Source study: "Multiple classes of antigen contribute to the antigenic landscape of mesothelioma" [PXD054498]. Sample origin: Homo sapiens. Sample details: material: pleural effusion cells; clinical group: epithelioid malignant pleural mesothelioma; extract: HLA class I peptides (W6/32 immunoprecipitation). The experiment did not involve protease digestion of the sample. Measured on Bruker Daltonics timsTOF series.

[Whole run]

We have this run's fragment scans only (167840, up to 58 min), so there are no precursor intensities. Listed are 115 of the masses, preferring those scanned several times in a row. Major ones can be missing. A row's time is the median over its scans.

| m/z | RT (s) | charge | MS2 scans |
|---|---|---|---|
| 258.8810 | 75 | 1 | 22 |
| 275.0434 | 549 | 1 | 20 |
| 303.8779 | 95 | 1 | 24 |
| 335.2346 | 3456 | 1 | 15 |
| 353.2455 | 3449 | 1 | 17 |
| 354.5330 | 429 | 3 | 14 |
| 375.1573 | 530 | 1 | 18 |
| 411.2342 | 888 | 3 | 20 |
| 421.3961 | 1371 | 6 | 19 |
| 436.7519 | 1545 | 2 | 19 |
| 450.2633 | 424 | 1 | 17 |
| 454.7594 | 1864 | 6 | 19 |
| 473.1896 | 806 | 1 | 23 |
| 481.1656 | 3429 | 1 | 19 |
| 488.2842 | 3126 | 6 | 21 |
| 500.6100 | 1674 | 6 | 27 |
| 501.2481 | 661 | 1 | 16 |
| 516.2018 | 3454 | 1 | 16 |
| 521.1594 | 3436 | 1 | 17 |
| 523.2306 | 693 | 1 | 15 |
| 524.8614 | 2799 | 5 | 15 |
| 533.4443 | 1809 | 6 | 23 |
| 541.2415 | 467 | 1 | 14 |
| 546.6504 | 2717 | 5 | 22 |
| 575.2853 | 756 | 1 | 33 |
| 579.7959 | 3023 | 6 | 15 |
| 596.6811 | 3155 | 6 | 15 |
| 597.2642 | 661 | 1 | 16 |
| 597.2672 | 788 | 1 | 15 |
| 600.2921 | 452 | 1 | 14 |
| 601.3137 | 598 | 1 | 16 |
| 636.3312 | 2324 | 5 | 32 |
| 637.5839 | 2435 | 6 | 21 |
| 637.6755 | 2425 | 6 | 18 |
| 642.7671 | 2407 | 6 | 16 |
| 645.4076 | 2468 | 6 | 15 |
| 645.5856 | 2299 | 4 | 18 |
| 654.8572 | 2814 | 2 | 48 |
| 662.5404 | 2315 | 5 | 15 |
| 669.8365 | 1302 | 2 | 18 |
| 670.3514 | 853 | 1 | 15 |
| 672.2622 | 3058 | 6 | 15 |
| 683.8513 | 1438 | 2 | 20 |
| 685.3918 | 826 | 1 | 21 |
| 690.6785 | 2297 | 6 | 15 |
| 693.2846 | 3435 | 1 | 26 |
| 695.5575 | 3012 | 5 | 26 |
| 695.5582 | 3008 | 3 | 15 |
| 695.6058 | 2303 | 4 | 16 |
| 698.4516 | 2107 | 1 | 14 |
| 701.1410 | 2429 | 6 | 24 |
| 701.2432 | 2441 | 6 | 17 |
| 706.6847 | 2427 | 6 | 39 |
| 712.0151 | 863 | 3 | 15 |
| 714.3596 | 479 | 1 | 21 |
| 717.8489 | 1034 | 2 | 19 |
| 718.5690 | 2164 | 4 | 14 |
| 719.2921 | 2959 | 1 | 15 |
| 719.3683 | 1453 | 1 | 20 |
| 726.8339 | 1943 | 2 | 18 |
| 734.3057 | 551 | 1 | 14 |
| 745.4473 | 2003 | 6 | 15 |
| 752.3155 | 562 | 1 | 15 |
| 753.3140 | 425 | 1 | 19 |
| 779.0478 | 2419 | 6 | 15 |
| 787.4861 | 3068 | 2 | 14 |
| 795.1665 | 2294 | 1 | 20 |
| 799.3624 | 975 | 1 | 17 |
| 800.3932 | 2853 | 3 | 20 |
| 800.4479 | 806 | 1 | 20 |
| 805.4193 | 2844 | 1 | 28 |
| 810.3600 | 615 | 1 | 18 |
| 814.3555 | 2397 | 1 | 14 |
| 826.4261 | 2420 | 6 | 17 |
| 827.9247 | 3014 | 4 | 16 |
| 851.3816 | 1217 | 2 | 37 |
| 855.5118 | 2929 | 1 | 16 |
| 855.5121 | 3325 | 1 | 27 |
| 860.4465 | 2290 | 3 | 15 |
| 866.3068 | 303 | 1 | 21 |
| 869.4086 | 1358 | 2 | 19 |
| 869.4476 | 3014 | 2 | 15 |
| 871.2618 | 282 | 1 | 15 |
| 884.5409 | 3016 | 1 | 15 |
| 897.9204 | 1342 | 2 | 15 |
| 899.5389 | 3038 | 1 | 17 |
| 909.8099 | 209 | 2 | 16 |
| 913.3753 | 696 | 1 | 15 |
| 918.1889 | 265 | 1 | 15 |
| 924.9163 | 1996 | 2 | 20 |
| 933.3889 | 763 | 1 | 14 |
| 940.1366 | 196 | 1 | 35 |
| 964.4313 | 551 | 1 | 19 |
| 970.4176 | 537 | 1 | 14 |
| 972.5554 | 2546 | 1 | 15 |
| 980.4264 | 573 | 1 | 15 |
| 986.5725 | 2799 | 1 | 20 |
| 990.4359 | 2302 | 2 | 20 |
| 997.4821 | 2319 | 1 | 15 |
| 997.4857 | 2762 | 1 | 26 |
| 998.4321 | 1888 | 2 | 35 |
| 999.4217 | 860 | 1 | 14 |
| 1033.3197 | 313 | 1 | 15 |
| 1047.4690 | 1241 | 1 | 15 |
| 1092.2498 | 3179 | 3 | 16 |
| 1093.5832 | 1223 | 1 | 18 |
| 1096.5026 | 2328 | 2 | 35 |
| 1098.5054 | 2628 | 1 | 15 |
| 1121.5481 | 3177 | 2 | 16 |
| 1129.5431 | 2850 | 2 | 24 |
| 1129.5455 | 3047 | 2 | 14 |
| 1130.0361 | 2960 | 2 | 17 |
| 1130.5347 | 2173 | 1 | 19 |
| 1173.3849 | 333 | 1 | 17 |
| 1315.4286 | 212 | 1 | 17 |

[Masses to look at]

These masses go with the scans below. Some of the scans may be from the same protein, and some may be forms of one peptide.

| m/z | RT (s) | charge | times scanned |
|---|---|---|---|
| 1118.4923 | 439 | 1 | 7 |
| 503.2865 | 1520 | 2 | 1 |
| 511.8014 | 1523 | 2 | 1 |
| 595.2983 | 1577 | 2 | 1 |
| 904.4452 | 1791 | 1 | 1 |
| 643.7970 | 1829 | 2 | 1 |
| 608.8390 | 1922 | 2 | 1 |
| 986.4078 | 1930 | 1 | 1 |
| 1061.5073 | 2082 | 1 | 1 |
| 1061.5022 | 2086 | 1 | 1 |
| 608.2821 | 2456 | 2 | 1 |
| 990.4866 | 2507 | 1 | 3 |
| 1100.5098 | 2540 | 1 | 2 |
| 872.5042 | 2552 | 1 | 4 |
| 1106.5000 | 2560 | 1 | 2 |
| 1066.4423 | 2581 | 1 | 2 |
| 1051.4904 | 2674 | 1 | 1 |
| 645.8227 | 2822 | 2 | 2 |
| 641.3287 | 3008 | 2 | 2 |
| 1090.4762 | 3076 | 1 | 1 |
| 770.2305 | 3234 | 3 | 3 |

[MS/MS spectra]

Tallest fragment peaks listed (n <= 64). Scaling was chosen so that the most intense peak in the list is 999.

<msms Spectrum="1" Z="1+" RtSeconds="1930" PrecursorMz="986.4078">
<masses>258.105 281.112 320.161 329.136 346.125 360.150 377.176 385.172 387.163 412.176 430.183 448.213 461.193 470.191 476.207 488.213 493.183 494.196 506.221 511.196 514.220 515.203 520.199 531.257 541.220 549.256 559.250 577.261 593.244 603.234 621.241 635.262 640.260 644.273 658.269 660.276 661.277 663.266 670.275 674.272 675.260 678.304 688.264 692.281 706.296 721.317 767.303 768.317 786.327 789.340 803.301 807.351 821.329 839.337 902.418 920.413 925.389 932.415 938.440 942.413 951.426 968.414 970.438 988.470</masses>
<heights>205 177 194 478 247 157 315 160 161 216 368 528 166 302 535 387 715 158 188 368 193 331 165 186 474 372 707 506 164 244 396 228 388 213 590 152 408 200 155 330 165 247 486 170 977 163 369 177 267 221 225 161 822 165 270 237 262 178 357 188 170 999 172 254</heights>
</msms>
Peak annotations:
m/z 281.112: y2 +DF
m/z 511.196: y4 +TE
m/z 658.269: y5 +F
m/z 786.327: y7 +GA
m/z 258.105: b3 +AEG
m/z 329.136: b4 +A
m/z 476.207: b5 +F
m/z 577.261: b6 +T
m/z 706.296: b7 +E
m/z 821.329: b8 +D
m/z 493.183: y4-18
m/z 640.260: y5-18
m/z 768.317: y7-18
m/z 559.250: b6-18
m/z 803.301: b8-18
m/z 448.213: a5
m/z 549.256: a6
m/z 678.304: a7
m/z 968.414: p-18
m/z 320.161: int(AFT)
m/z 346.125: int(TED)
m/z 377.176: int(GAFT)
Peptide call: AEGAFTEDF
Est. probability: 0.99
Not ruled out: none close
Source protein: Gasdermin-D (GSDMD, P57764)

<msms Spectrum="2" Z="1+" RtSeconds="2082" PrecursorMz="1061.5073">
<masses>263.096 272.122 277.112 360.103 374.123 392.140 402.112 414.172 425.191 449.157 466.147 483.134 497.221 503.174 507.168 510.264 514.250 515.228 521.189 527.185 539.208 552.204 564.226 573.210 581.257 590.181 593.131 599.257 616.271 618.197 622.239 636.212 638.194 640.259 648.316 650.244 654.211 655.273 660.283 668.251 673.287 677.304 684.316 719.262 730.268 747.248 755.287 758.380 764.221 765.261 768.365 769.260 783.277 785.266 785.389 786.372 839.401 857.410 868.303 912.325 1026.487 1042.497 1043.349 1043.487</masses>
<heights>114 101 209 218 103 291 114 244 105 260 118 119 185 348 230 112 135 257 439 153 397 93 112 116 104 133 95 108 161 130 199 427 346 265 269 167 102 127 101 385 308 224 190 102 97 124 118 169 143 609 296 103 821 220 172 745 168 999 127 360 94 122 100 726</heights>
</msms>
Peak annotations:
m/z 648.316: y6
m/z 785.389: y7 +H
m/z 277.112: b2 +EF
m/z 414.172: b3 +H
m/z 515.228: b4 +T
m/z 616.271: b5 +T
m/z 673.287: b6 +G
m/z 786.372: b7 +L
m/z 857.410: b8 +A
m/z 497.221: b4-18
m/z 655.273: b6-18
m/z 768.365: b7-18
m/z 839.401: b8-18
m/z 758.380: a7
m/z 1043.487: p-18
Peptide call: EFHTTGLAW
Est. probability: 0.99
Not ruled out: none close
Source protein: Adenylyl cyclase-associated protein 1 (CAP1, Q01518)

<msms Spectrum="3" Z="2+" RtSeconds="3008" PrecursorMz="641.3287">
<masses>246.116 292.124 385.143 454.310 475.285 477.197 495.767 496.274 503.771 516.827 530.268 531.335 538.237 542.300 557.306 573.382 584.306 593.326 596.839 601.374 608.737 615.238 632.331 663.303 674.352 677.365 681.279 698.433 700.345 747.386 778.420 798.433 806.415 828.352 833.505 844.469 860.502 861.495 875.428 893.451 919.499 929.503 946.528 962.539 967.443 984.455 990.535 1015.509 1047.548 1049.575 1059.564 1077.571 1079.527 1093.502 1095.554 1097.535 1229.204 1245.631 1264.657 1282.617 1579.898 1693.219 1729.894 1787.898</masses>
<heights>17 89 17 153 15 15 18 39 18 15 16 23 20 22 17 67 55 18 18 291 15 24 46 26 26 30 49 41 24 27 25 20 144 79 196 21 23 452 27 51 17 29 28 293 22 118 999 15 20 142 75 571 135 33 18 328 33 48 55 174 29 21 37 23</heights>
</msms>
Peak annotations:
m/z 292.124: y2 +SW
m/z 681.279: y5 +PYE
m/z 828.352: y6 +F
m/z 984.455: y7 +R
m/z 1097.535: y8 +L
m/z 454.310: b4
m/z 601.374: b5 +F
m/z 698.433: b6 +P
m/z 861.495: b7 +Y
m/z 990.535: b8 +E
m/z 495.767: b8^2+
m/z 1077.571: b9 +S
m/z 967.443: y7-17
m/z 1079.527: y8-18
m/z 844.469: b7-17
m/z 1059.564: b9-18
m/z 573.382: a5
m/z 833.505: a7
m/z 962.539: a8
m/z 1049.575: a9
m/z 632.331: p-18^2+
m/z 477.197: int(PYES)
Peptide call: AILRFPYESW
Est. probability: 0.99
Not ruled out: none close
Source protein: Dual specificity mitogen-activated protein kinase kinase 3 (MAP2K3, P46734)

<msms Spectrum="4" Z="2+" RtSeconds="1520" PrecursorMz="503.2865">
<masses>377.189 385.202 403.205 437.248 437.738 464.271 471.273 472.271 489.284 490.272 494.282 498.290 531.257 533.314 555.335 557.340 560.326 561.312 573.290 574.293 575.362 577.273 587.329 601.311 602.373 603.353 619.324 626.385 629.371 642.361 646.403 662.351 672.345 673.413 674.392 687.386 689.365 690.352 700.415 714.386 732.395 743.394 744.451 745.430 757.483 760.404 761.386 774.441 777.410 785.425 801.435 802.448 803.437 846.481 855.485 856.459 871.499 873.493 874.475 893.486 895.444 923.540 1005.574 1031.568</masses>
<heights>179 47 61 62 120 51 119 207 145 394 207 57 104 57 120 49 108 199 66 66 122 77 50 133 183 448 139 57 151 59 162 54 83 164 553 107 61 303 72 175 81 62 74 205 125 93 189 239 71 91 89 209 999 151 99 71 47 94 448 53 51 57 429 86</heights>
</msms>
Peak annotations:
m/z 403.205: y4
m/z 629.371: y6 +LL
m/z 757.483: y7 +K
m/z 377.189: b3 +[Gln->pyro-Glu]-QHK
m/z 490.272: b4 +L
m/z 603.353: b5 +L
m/z 674.392: b6 +A
m/z 803.437: b7 +E
m/z 874.475: b8 +A
m/z 437.738: b8^2+
m/z 385.202: y4-18
m/z 498.290: y5-18
m/z 472.271: b4-18
m/z 785.425: b7-18
m/z 856.459: b8-18
m/z 575.362: a5
m/z 646.403: a6
m/z 846.481: a8
m/z 494.282: p-18^2+
m/z 1005.574: p
Peptide call: [Gln->pyro-Glu]-QHKLLAEAL
Est. probability: 0.99
Not ruled out: none close
Source protein: Gasdermin-D (GSDMD, P57764)

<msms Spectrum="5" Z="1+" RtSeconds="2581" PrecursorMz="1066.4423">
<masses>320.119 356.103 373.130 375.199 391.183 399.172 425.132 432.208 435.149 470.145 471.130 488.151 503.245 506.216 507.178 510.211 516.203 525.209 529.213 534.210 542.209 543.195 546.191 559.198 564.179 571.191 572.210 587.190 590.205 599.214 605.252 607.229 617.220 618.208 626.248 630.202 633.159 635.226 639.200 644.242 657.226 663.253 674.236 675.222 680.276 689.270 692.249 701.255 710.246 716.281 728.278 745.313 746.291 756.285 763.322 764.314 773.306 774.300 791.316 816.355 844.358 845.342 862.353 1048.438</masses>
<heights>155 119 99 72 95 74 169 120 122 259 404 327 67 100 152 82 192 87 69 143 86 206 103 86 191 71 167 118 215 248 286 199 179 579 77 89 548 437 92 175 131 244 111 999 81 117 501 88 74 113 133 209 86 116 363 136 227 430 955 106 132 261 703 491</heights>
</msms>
Peak annotations:
m/z 375.199: y3 +VAW
m/z 373.130: b3 +QED
m/z 488.151: b4 +D
m/z 635.226: b5 +F
m/z 692.249: b6 +G
m/z 791.316: b7 +V
m/z 862.353: b8 +A
m/z 470.145: b4-18
m/z 471.130: b4-17
m/z 617.220: b5-18
m/z 618.208: b5-17
m/z 674.236: b6-18
m/z 675.222: b6-17
m/z 773.306: b7-18
m/z 774.300: b7-17
m/z 844.358: b8-18
m/z 845.342: b8-17
m/z 607.229: a5
m/z 763.322: a7
m/z 1048.438: p-18
m/z 320.119: int(DFG)
m/z 435.149: int(DDFG)
m/z 764.314: a7 M+1
Peptide call: QEDDFGVAW
Est. probability: 0.99
Not ruled out: none close
Source protein: Something about silencing protein 10 (UTP3, Q9NQZ2)

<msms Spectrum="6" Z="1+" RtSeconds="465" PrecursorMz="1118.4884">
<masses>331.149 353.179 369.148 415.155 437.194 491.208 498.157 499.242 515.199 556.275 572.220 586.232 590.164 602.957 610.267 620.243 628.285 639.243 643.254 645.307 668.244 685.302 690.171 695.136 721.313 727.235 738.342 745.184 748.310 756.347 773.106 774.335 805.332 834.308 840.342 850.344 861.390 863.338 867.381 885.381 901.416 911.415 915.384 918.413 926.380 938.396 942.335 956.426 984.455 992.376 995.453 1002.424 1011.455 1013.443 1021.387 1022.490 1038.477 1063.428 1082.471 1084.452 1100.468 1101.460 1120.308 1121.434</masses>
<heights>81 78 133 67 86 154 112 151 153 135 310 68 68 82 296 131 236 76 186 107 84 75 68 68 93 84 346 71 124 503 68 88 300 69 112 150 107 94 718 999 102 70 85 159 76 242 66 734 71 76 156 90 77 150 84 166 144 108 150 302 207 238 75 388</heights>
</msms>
Peak annotations:
m/z 491.208: y5
m/z 620.243: y6 +E
m/z 748.310: y7 +Q
m/z 805.332: y8 +G
m/z 918.413: y9 +L
m/z 499.242: b5
m/z 628.285: b6 +E
m/z 756.347: b7 +Q
m/z 885.381: b8 +E
m/z 956.426: b9 +A
m/z 1013.443: b10 +G
m/z 901.416: y9-17
m/z 610.267: b6-18
m/z 738.342: b7-18
m/z 867.381: b8-18
m/z 938.396: b9-18
m/z 995.453: b10-18
m/z 1100.468: p-18
m/z 1101.460: p-17
m/z 515.199: int(QEQE)
Peptide call: EALGQEQEAGS
Est. probability: 0.99
Not ruled out: none close
Source protein: PRA1 family protein 2 (PRAF2, O60831)

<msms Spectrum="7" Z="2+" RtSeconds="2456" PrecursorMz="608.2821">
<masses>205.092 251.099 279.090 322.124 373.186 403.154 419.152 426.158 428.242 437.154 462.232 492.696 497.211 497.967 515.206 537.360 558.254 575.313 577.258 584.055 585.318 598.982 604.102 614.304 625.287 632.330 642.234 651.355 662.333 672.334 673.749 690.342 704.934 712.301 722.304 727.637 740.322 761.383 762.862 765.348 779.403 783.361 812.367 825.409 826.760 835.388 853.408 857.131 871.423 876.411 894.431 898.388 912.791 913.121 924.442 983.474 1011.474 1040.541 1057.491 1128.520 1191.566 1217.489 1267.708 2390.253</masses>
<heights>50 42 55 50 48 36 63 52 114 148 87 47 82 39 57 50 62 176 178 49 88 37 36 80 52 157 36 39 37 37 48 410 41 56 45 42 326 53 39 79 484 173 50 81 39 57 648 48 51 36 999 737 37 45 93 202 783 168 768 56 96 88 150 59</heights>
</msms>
Peak annotations:
m/z 205.092: y1 +W
m/z 632.330: y5
m/z 779.403: y6 +F
m/z 894.431: y7 +D
m/z 1057.491: y8 +Y
m/z 1128.520: y9 +A
m/z 437.154: b4
m/z 783.361: b7 +FKA
m/z 898.388: b8 +D
m/z 1011.474: b9 +I
m/z 761.383: y6-18
m/z 876.411: y7-18
m/z 419.152: b4-18
m/z 765.348: b7-18
m/z 983.474: a9
m/z 426.158: int(YDF)
m/z 428.242: int(KADI)
m/z 462.232: int(DFKA)
Peptide call: SAYDFKADIW
Est. probability: 0.99
Not ruled out: none close
Source protein: Serine/threonine-protein kinase 25 (STK25, O00506)

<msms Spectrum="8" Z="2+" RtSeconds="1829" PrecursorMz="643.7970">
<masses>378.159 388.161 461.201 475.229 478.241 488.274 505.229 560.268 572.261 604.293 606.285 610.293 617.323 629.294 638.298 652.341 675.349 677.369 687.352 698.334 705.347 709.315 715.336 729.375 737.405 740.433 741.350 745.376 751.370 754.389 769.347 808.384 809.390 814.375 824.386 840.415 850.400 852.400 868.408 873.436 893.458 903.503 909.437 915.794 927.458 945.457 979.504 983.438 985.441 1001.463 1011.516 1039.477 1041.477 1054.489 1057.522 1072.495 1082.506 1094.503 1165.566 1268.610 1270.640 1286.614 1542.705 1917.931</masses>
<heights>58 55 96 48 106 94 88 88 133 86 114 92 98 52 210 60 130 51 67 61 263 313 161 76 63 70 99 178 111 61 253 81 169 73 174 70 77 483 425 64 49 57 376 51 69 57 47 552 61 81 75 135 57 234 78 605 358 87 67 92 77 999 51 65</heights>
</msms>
Peak annotations:
m/z 572.261: y4
m/z 709.315: y5 +H
m/z 808.384: y6 +V
m/z 909.437: y7 +T
m/z 1072.495: y8 +Y
m/z 378.159: b3 +DVY
m/z 715.336: b6 +TVH
m/z 852.400: b7 +H
m/z 983.438: b8 +M
m/z 1082.506: b9 +V
m/z 1054.489: y8-18
m/z 461.201: b4-18
m/z 560.268: b5-18
m/z 505.229: int(VHHM)
Peptide call: DVYTVHHMVW
Est. probability: 0.99
Not ruled out: none close
Source protein: Microtubule-associated serine/threonine-protein kinase 2 (MAST2, Q6P0Q8)

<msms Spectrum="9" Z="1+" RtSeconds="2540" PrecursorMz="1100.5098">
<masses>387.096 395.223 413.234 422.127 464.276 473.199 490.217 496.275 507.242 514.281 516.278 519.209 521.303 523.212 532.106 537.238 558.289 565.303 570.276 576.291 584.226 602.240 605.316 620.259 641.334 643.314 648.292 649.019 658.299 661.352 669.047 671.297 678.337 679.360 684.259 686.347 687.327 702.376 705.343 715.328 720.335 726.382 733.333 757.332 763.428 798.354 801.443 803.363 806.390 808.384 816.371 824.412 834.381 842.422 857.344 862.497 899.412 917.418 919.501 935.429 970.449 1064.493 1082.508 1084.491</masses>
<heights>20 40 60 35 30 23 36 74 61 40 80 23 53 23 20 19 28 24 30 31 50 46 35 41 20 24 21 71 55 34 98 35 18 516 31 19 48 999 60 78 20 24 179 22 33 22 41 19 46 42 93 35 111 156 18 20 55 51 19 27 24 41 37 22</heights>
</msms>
Peak annotations:
m/z 679.360: y6
m/z 842.422: y7 +Y
m/z 519.209: b4
m/z 733.333: b6 +TL
m/z 834.381: b7 +T
m/z 935.429: b8 +T
m/z 661.352: y6-18
m/z 824.412: y7-18
m/z 602.240: b5-18
m/z 715.328: b6-18
m/z 816.371: b7-18
m/z 917.418: b8-18
m/z 705.343: a6
m/z 806.390: a7
m/z 413.234: int(PTLT)
m/z 514.281: int(PTLTT)
Peptide call: EEYPTLTTF
Est. probability: 0.99
Not ruled out: none close
Source protein: Glucose-induced degradation protein 4 homolog (GID4, Q8IVV7)
Looks chimeric with: EVAVPPGLVGY, 1+, precursor 1100.59. Ions: b5 496.275, y6 605.316, y7 702.376, b8 763.428, y8 801.443, b9 862.497

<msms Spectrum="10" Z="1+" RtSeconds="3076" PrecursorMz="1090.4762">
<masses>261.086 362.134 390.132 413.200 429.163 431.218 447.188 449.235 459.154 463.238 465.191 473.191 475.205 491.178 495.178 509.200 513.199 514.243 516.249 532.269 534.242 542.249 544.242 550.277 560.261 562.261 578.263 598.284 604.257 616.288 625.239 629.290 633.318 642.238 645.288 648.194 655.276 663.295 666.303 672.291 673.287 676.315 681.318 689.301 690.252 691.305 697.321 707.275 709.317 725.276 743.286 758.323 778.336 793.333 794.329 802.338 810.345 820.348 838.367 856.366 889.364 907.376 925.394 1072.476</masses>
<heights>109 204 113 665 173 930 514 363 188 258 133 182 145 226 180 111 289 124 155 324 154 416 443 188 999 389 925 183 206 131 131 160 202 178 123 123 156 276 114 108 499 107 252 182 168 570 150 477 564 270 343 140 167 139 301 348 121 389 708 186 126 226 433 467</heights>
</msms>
Peak annotations:
m/z 513.199: y4
m/z 642.238: y5 +E
m/z 743.286: y6 +T
m/z 856.366: y7 +I
m/z 449.235: b4
m/z 709.317: b6 +EM
m/z 838.367: b7 +E
m/z 925.394: b8 +S
m/z 495.178: y4-18
m/z 725.276: y6-18
m/z 431.218: b4-18
m/z 560.261: b5-18
m/z 691.305: b6-18
m/z 820.348: b7-18
m/z 907.376: b8-18
m/z 681.318: a6
m/z 1072.476: p-18
m/z 261.086: int(EM)
m/z 362.134: int(TEM)
m/z 390.132: int(EME)
m/z 491.178: int(TEME)
Peptide call: FSITEMESF
Est. probability: 0.99
Not ruled out: none close
Source protein: Ras-related protein Ral-A (RALA, P11233)

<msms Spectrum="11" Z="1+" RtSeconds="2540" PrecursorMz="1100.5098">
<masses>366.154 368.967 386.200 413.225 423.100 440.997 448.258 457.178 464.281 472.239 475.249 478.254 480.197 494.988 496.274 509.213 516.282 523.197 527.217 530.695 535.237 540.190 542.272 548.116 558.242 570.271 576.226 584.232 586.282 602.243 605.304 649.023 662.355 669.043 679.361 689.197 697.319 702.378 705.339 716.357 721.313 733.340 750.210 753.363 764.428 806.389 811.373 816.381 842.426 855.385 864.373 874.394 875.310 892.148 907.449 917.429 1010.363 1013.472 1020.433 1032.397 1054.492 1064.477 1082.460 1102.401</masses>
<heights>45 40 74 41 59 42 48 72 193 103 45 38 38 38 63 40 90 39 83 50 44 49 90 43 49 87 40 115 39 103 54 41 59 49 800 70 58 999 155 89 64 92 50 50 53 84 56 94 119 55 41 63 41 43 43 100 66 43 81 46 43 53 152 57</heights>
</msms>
The same precursor as scan 9 and at about the same time. Recurring here: that scan's b6, y6 and y7.
Peak annotations:
m/z 679.361: y6
m/z 842.426: y7 +Y
m/z 733.340: b6
m/z 602.243: b5-18
m/z 816.381: b7-18
m/z 917.429: b8-18
m/z 705.339: a6
m/z 475.249: int(YPTL)
Peptide call: EEYPTLTTF
Est. probability: 0.90
Not ruled out: none close
Source protein: Glucose-induced degradation protein 4 homolog (GID4, Q8IVV7)

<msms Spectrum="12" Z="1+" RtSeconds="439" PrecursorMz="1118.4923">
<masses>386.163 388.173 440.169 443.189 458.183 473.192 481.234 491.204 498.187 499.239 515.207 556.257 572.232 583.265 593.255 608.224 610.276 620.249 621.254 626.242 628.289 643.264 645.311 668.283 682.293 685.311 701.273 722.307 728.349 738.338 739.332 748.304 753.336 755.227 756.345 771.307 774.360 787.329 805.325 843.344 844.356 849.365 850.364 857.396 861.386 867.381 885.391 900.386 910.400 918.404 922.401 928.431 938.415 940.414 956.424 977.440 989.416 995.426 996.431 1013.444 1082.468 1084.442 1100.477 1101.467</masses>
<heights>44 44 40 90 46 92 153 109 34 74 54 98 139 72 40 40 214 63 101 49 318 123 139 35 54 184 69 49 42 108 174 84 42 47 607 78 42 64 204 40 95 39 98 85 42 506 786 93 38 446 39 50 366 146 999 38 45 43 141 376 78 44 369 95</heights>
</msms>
Same precursor as scan 6 and at about the same time. The peaks in common include that scan's b8, b9, b10, y5, y6, y7, y8 and y9.
Peak annotations:
m/z 491.204: y5
m/z 620.249: y6 +E
m/z 748.304: y7 +Q
m/z 805.325: y8 +G
m/z 918.404: y9 +L
m/z 628.289: b6
m/z 756.345: b7 +Q
m/z 885.391: b8 +E
m/z 956.424: b9 +A
m/z 1013.444: b10 +G
m/z 473.192: y5-18
m/z 900.386: y9-18
m/z 481.234: b5-18
m/z 610.276: b6-18
m/z 738.338: b7-18
m/z 867.381: b8-18
m/z 938.415: b9-18
m/z 995.426: b10-18
m/z 996.431: b10-17
m/z 728.349: a7
m/z 857.396: a8
m/z 928.431: a9
m/z 1100.477: p-18
m/z 1101.467: p-17
m/z 386.163: int(QEQ)
m/z 443.189: int(GQEQ)
m/z 458.183: int(EQEA)
m/z 515.207: int(QEQE)
Peptide call: EALGQEQEAGS
Est. probability: 0.99
Not ruled out: none close
Source protein: PRA1 family protein 2 (PRAF2, O60831)

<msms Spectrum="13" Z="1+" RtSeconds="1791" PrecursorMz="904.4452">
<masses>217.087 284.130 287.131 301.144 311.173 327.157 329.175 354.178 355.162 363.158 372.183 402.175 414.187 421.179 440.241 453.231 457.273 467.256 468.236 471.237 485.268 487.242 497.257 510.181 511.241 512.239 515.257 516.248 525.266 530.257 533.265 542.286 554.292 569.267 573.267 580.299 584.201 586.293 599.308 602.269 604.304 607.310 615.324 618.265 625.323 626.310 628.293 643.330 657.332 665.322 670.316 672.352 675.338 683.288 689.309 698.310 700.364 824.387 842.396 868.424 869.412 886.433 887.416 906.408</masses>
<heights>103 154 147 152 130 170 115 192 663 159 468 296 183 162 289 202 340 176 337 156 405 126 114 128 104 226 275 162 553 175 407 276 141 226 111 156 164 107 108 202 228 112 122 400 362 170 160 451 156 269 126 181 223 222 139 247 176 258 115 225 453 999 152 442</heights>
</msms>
Peak annotations:
m/z 363.158: y3 +TGW
m/z 533.265: y5 +LG
m/z 604.304: y6 +A
m/z 675.338: y7 +A
m/z 301.144: b3 +QTA
m/z 372.183: b4 +A
m/z 485.268: b5 +L
m/z 542.286: b6 +G
m/z 643.330: b7 +T
m/z 700.364: b8 +G
m/z 402.175: y4-18
m/z 515.257: y5-18
m/z 586.293: y6-18
m/z 657.332: y7-18
m/z 354.178: b4-18
m/z 355.162: b4-17
m/z 467.256: b5-18
m/z 468.236: b5-17
m/z 525.266: b6-17
m/z 625.323: b7-18
m/z 626.310: b7-17
m/z 457.273: a5
m/z 672.352: a8
m/z 886.433: p-18
m/z 887.416: p-17
m/z 329.175: int(LGTG)
Peptide call: QTAALGTGW
Est. probability: 0.99
Not ruled out: none close
Source protein: Zinc finger protein 641 (ZNF641, Q96N77)

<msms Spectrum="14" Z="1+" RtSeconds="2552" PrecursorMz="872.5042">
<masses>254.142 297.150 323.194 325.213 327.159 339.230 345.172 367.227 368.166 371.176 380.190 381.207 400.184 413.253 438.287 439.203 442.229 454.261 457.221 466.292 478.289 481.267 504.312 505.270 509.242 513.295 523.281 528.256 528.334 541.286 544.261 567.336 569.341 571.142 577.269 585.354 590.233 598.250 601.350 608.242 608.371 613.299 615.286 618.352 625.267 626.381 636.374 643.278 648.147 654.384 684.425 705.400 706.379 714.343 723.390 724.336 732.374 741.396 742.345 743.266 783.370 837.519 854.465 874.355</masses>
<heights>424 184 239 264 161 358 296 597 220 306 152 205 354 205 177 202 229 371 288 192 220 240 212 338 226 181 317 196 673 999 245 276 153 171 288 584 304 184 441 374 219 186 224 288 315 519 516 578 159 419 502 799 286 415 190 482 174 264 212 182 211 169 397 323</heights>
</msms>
Peak annotations:
m/z 528.334: y5
m/z 585.354: y6 +G
m/z 684.425: y7 +V
m/z 345.172: b4
m/z 442.229: b5 +P
m/z 541.286: b6 +V
m/z 654.384: b7 +L
m/z 741.396: b8 +S
m/z 567.336: y6-18
m/z 327.159: b4-18
m/z 523.281: b6-18
m/z 636.374: b7-18
m/z 723.390: b8-18
m/z 513.295: a6
m/z 626.381: a7
m/z 854.465: p-18
m/z 367.227: int(GPVL)
Peptide call: STVGPVLSI
Est. probability: 0.98
Not ruled out: none close
Source protein: Polyadenylate-binding protein 4-like (PABPC4L, P0CB38)

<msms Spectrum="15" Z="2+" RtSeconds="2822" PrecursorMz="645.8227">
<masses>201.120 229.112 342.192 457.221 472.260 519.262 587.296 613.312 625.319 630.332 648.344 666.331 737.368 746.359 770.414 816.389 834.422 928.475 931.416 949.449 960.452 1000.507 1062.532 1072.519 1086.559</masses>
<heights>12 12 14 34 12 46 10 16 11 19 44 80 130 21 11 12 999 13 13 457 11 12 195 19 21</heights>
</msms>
Peak annotations:
m/z 519.262: y4
m/z 666.331: y5 +F
m/z 737.368: y6 +A
m/z 834.422: y7 +P
m/z 949.449: y8 +D
m/z 1062.532: y9 +I
m/z 229.112: b2 +DI
m/z 342.192: b3 +I
m/z 457.221: b4 +D
m/z 625.319: b6 +PA
m/z 928.475: b8 +FR
m/z 1086.559: b10 +AS
m/z 816.389: y7-18
m/z 931.416: y8-18
m/z 201.120: a2
m/z 472.260: int(PAFR)
m/z 630.332: int(PAFRAS)
Peptide call: DIIDPAFRASW
Est. probability: 0.99
Not ruled out: none close
Source protein: Di-N-acetylchitobiase (CTBS, Q01459)

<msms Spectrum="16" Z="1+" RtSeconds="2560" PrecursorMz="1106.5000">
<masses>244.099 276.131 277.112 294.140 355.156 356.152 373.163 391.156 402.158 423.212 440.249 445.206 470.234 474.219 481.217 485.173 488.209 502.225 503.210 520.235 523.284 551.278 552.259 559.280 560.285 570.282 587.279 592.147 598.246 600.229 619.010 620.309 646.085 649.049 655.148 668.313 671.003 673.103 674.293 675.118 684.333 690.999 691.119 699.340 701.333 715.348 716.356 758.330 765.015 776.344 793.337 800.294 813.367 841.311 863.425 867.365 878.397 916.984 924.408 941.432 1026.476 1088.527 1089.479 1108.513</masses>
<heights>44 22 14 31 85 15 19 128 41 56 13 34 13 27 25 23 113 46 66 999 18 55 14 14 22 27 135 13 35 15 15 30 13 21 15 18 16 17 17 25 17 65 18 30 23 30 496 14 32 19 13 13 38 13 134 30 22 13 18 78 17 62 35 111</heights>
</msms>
Peak annotations:
m/z 294.140: y2 +QF
m/z 520.235: y4 +PE
m/z 716.356: y6 +PV
m/z 863.425: y7 +F
m/z 391.156: b3 +NEF
m/z 488.209: b4 +P
m/z 587.279: b5 +V
m/z 684.333: b6 +P
m/z 813.367: b7 +E
m/z 941.432: b8 +Q
m/z 276.131: y2-18
m/z 502.225: y4-18
m/z 503.210: y4-17
m/z 699.340: y6-17
m/z 924.408: b8-17
m/z 559.280: a5
m/z 1089.479: p-17
m/z 277.112: int(EF)
m/z 355.156: int(PEQ)
m/z 551.278: int(PVPEQ)
Peptide call: NEFPVPEQF
Est. probability: 0.99
Not ruled out: none close
Source protein: Adenylyl cyclase-associated protein 1 (CAP1, Q01518)

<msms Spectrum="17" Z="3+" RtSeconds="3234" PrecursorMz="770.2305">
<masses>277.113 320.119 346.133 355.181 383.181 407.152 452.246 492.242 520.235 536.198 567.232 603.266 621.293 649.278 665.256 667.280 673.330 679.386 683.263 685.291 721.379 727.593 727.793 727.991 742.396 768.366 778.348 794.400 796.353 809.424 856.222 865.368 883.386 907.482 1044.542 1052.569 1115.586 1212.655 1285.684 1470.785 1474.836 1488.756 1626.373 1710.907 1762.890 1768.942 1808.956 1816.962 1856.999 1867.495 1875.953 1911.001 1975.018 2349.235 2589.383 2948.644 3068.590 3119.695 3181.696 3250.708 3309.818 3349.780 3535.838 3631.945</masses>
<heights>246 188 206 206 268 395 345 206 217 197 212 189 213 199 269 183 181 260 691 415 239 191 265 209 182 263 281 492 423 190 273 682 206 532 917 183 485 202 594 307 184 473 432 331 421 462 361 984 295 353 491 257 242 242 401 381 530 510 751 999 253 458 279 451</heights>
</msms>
Peak annotations: no ion series assigned
Peptide call: not identified

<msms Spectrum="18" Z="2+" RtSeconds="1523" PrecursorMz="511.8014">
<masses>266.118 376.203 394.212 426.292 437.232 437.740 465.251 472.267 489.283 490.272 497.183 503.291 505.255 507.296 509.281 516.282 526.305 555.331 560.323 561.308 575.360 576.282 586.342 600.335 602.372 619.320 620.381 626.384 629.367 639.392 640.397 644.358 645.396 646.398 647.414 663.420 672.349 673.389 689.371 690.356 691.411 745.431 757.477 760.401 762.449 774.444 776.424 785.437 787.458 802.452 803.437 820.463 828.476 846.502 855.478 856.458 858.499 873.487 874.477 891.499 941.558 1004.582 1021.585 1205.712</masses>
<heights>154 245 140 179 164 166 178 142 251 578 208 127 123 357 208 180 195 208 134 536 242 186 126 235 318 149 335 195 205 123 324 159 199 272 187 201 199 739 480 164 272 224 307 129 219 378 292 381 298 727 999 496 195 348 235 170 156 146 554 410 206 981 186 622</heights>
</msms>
Compared with scan 4, the neutral mass is about 17.03 Da heavier. Recurring here: scan 4's y6 and y7. Moved by the same mass: scan 4's b3 to 394.212, b4 to 507.296, b5 to 620.381, b6 to 691.411, b7 to 820.463.
Peak annotations:
m/z 516.282: y5
m/z 629.367: y6 +L
m/z 757.477: y7 +K
m/z 266.118: b2 +QH
m/z 394.212: b3 +K
m/z 507.296: b4 +L
m/z 620.381: b5 +L
m/z 691.411: b6 +A
m/z 820.463: b7 +E
m/z 891.499: b8 +A
m/z 376.203: b3-18
m/z 489.283: b4-18
m/z 490.272: b4-17
m/z 602.372: b5-18
m/z 673.389: b6-18
m/z 802.452: b7-18
m/z 803.437: b7-17
m/z 873.487: b8-18
m/z 874.477: b8-17
m/z 437.232: b8-18^2+
m/z 437.740: b8-17^2+
m/z 663.420: a6
m/z 503.291: p-17^2+
Peptide call: QHKLLAEAL
Est. probability: 0.99
Not ruled out: none close
Source protein: Gasdermin-D (GSDMD, P57764)

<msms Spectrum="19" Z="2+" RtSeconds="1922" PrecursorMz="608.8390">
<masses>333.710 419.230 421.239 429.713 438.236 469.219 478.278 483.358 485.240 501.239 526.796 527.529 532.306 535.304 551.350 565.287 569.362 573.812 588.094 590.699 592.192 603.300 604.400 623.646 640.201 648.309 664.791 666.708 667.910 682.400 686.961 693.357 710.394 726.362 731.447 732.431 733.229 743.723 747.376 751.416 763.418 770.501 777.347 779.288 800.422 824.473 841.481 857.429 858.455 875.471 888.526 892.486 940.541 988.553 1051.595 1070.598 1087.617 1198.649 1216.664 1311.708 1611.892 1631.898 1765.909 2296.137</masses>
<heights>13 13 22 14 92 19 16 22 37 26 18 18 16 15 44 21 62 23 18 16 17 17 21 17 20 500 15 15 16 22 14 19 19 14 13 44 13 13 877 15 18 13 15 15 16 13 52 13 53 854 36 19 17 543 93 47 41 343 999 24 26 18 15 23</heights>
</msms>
Peak annotations:
m/z 485.240: y3 +RYF
m/z 648.309: y4 +Y
m/z 747.376: y5 +V
m/z 875.471: y6 +K
m/z 438.236: y6^2+
m/z 988.553: y7 +I
m/z 1087.617: y8 +V
m/z 569.362: b5
m/z 732.431: b6 +Y
m/z 888.526: b7 +R
m/z 1051.595: b8 +Y
m/z 858.455: y6-17
m/z 1070.598: y8-17
m/z 551.350: b5-18
m/z 1216.664: p
m/z 419.230: int(VYR)
Peptide call: EVIKVYRYF
Est. probability: 0.99
Not ruled out: none close
Source protein: Aldehyde dehydrogenase X, mitochondrial (ALDH1B1, P30837)

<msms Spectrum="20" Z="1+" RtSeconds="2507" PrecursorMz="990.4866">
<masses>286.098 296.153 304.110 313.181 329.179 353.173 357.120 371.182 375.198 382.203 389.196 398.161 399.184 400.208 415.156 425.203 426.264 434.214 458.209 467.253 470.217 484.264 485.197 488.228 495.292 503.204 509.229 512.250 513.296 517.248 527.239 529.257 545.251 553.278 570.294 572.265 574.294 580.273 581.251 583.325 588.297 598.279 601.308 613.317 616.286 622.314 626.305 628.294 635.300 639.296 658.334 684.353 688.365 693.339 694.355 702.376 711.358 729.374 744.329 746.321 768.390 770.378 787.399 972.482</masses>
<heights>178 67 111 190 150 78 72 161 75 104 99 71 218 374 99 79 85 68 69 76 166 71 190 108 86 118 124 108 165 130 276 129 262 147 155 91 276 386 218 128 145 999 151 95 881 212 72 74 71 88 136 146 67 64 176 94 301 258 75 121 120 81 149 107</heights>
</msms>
Peak annotations:
m/z 375.198: y3 +LGW
m/z 574.294: y5 +QA
m/z 304.110: b3 +SES
m/z 545.251: b5 +IQ
m/z 616.286: b6 +A
m/z 729.374: b7 +L
m/z 399.184: b4-18
m/z 527.239: b5-18
m/z 598.279: b6-18
m/z 711.358: b7-18
m/z 517.248: a5
m/z 588.297: a6
m/z 313.181: int(IQA)
m/z 329.179: int(SIQ)
m/z 400.208: int(SIQA)
m/z 426.264: int(IQAL)
Peptide call: SESIQALGW
Est. probability: 0.99
Not ruled out: none close
Source protein: Adenylyl cyclase-associated protein 1 (CAP1, Q01518)

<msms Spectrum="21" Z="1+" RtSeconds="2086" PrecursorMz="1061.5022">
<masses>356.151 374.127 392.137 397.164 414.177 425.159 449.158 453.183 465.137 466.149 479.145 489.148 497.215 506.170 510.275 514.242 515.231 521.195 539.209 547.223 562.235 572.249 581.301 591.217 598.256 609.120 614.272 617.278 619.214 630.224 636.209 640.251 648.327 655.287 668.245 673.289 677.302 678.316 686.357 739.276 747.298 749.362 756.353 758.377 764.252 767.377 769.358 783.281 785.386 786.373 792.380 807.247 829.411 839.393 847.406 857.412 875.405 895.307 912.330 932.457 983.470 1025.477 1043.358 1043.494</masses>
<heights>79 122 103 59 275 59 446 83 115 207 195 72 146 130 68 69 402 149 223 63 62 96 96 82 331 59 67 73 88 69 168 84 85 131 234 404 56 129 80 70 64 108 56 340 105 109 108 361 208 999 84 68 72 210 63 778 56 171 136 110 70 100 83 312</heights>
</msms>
The same precursor as scan 2 and at about the same time. The peaks in common include scan 2's b3, b4, b6, b7, b8, y6 and y7.
Peak annotations:
m/z 648.327: y6
m/z 785.386: y7 +H
m/z 932.457: y8 +F
m/z 414.177: b3 +EFH
m/z 515.231: b4 +T
m/z 673.289: b6 +TG
m/z 786.373: b7 +L
m/z 857.412: b8 +A
m/z 767.377: y7-18
m/z 497.215: b4-18
m/z 598.256: b5-18
m/z 655.287: b6-18
m/z 839.393: b8-18
m/z 758.377: a7
m/z 829.411: a8
m/z 1043.494: p-18
Peptide call: EFHTTGLAW
Est. probability: 0.99
Not ruled out: none close
Source protein: Adenylyl cyclase-associated protein 1 (CAP1, Q01518)

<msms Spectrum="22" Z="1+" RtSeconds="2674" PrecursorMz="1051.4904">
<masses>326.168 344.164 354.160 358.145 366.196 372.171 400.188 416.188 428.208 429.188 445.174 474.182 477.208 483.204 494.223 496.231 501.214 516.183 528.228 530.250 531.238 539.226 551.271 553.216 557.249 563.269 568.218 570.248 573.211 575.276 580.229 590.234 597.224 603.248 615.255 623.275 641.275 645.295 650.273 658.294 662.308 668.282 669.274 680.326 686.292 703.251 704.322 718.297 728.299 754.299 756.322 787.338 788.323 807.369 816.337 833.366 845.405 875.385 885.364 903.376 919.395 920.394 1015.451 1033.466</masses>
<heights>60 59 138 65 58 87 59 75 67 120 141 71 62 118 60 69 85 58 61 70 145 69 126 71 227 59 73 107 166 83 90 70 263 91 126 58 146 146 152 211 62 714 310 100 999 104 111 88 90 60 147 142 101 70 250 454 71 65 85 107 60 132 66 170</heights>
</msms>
Peak annotations:
m/z 366.196: y3 +FSL
m/z 551.271: y5 +NA
m/z 680.326: y6 +E
m/z 372.171: b3 +EEL
m/z 501.214: b4 +E
m/z 615.255: b5 +N
m/z 686.292: b6 +A
m/z 833.366: b7 +F
m/z 920.394: b8 +S
m/z 662.308: y6-18
m/z 483.204: b4-18
m/z 668.282: b6-18
m/z 669.274: b6-17
m/z 816.337: b7-17
m/z 903.376: b8-17
m/z 658.294: a6
m/z 1033.466: p-18
m/z 428.208: int(LENA)
Peptide call: EELENAFSL
Est. probability: 0.99
Not ruled out: none close
Source protein: Serine/threonine-protein kinase 25 (STK25, O00506)

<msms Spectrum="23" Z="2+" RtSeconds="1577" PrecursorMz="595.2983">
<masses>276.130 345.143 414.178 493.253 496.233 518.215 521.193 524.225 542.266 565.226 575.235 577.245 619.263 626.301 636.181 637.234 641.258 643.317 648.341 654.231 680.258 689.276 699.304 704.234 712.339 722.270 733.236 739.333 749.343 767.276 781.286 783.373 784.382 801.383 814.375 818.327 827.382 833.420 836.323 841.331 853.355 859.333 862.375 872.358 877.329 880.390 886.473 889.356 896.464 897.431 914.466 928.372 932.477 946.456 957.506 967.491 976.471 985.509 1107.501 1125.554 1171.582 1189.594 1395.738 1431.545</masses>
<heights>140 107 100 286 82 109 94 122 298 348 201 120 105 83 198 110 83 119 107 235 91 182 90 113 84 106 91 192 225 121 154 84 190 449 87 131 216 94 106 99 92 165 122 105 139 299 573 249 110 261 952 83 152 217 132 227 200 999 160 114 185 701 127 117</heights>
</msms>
Compared with scan 2, the neutral mass is about 128.08 Da heavier. Shifted by that mass: that scan's b3 to 542.266 (b4 here), b4 to 643.317 (b5 here), b6 to 801.383 (b7 here), b7 to 914.466 (b8 here), b8 to 985.509 (b9 here).
Peak annotations:
m/z 276.130: y2 +AW
m/z 648.341: y6
m/z 932.477: y8 +FH
m/z 542.266: b4
m/z 643.317: b5 +T
m/z 801.383: b7 +TG
m/z 914.466: b8 +L
m/z 985.509: b9 +A
m/z 493.253: b9^2+
m/z 626.301: b5-17
m/z 783.373: b7-18
m/z 896.464: b8-18
m/z 897.431: b8-17
m/z 967.491: b9-18
m/z 886.473: a8
m/z 957.506: a9
m/z 1189.594: p
m/z 414.178: int(EFH)
Peptide call: KEFHTTGLAW
Est. probability: 0.99
Not ruled out: none close
Source protein: Adenylyl cyclase-associated protein 1 (CAP1, Q01518)

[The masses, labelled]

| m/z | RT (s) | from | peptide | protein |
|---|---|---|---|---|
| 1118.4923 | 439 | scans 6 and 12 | EALGQEQEAGS | PRAF2 |
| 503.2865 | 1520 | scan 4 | [Gln->pyro-Glu]-QHKLLAEAL | GSDMD |
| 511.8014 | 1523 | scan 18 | QHKLLAEAL | GSDMD |
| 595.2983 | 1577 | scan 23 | KEFHTTGLAW | CAP1 |
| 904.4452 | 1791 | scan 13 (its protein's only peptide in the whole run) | QTAALGTGW | ZNF641 (rests on one peptide) |
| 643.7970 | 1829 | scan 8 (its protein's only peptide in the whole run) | DVYTVHHMVW | MAST2 (rests on one peptide) |
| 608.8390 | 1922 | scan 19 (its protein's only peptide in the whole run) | EVIKVYRYF | ALDH1B1 (rests on one peptide) |
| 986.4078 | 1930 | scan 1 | AEGAFTEDF | GSDMD |
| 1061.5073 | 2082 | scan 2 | EFHTTGLAW | CAP1 |
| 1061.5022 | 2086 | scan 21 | EFHTTGLAW | CAP1 |
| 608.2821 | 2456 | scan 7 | SAYDFKADIW | STK25 |
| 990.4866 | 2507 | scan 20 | SESIQALGW | CAP1 |
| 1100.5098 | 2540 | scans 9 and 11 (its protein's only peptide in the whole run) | EEYPTLTTF | GID4 (rests on one peptide) |
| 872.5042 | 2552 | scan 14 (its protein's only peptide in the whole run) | STVGPVLSI | PABPC4L (rests on one peptide) |
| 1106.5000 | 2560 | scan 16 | NEFPVPEQF | CAP1 |
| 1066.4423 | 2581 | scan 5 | QEDDFGVAW | UTP3 |
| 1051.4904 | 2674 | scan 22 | EELENAFSL | STK25 |
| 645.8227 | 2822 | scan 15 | DIIDPAFRASW | CTBS |
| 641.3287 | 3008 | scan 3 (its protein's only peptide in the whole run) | AILRFPYESW | MAP2K3 (rests on one peptide) |
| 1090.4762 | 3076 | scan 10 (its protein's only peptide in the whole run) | FSITEMESF | RALA (rests on one peptide) |
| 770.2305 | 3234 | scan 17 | unknown | - |

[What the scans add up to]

- Scans 1, 4 and 18: 2 peptides of Gasdermin-D (GSDMD, P57764). These scans cover residues 279-287 and 385-393 of its 484 residues.
- Scans 2, 16, 20, 21 and 23: 4 peptides of Adenylyl cyclase-associated protein 1 (CAP1, Q01518). These scans cover residues 135-143, 198-207 and 449-457 of its 475 residues.
- Scans 7 and 22: 2 peptides of Serine/threonine-protein kinase 25 (STK25, O00506). These scans cover residues 190-199 and 384-392 of its 426 residues.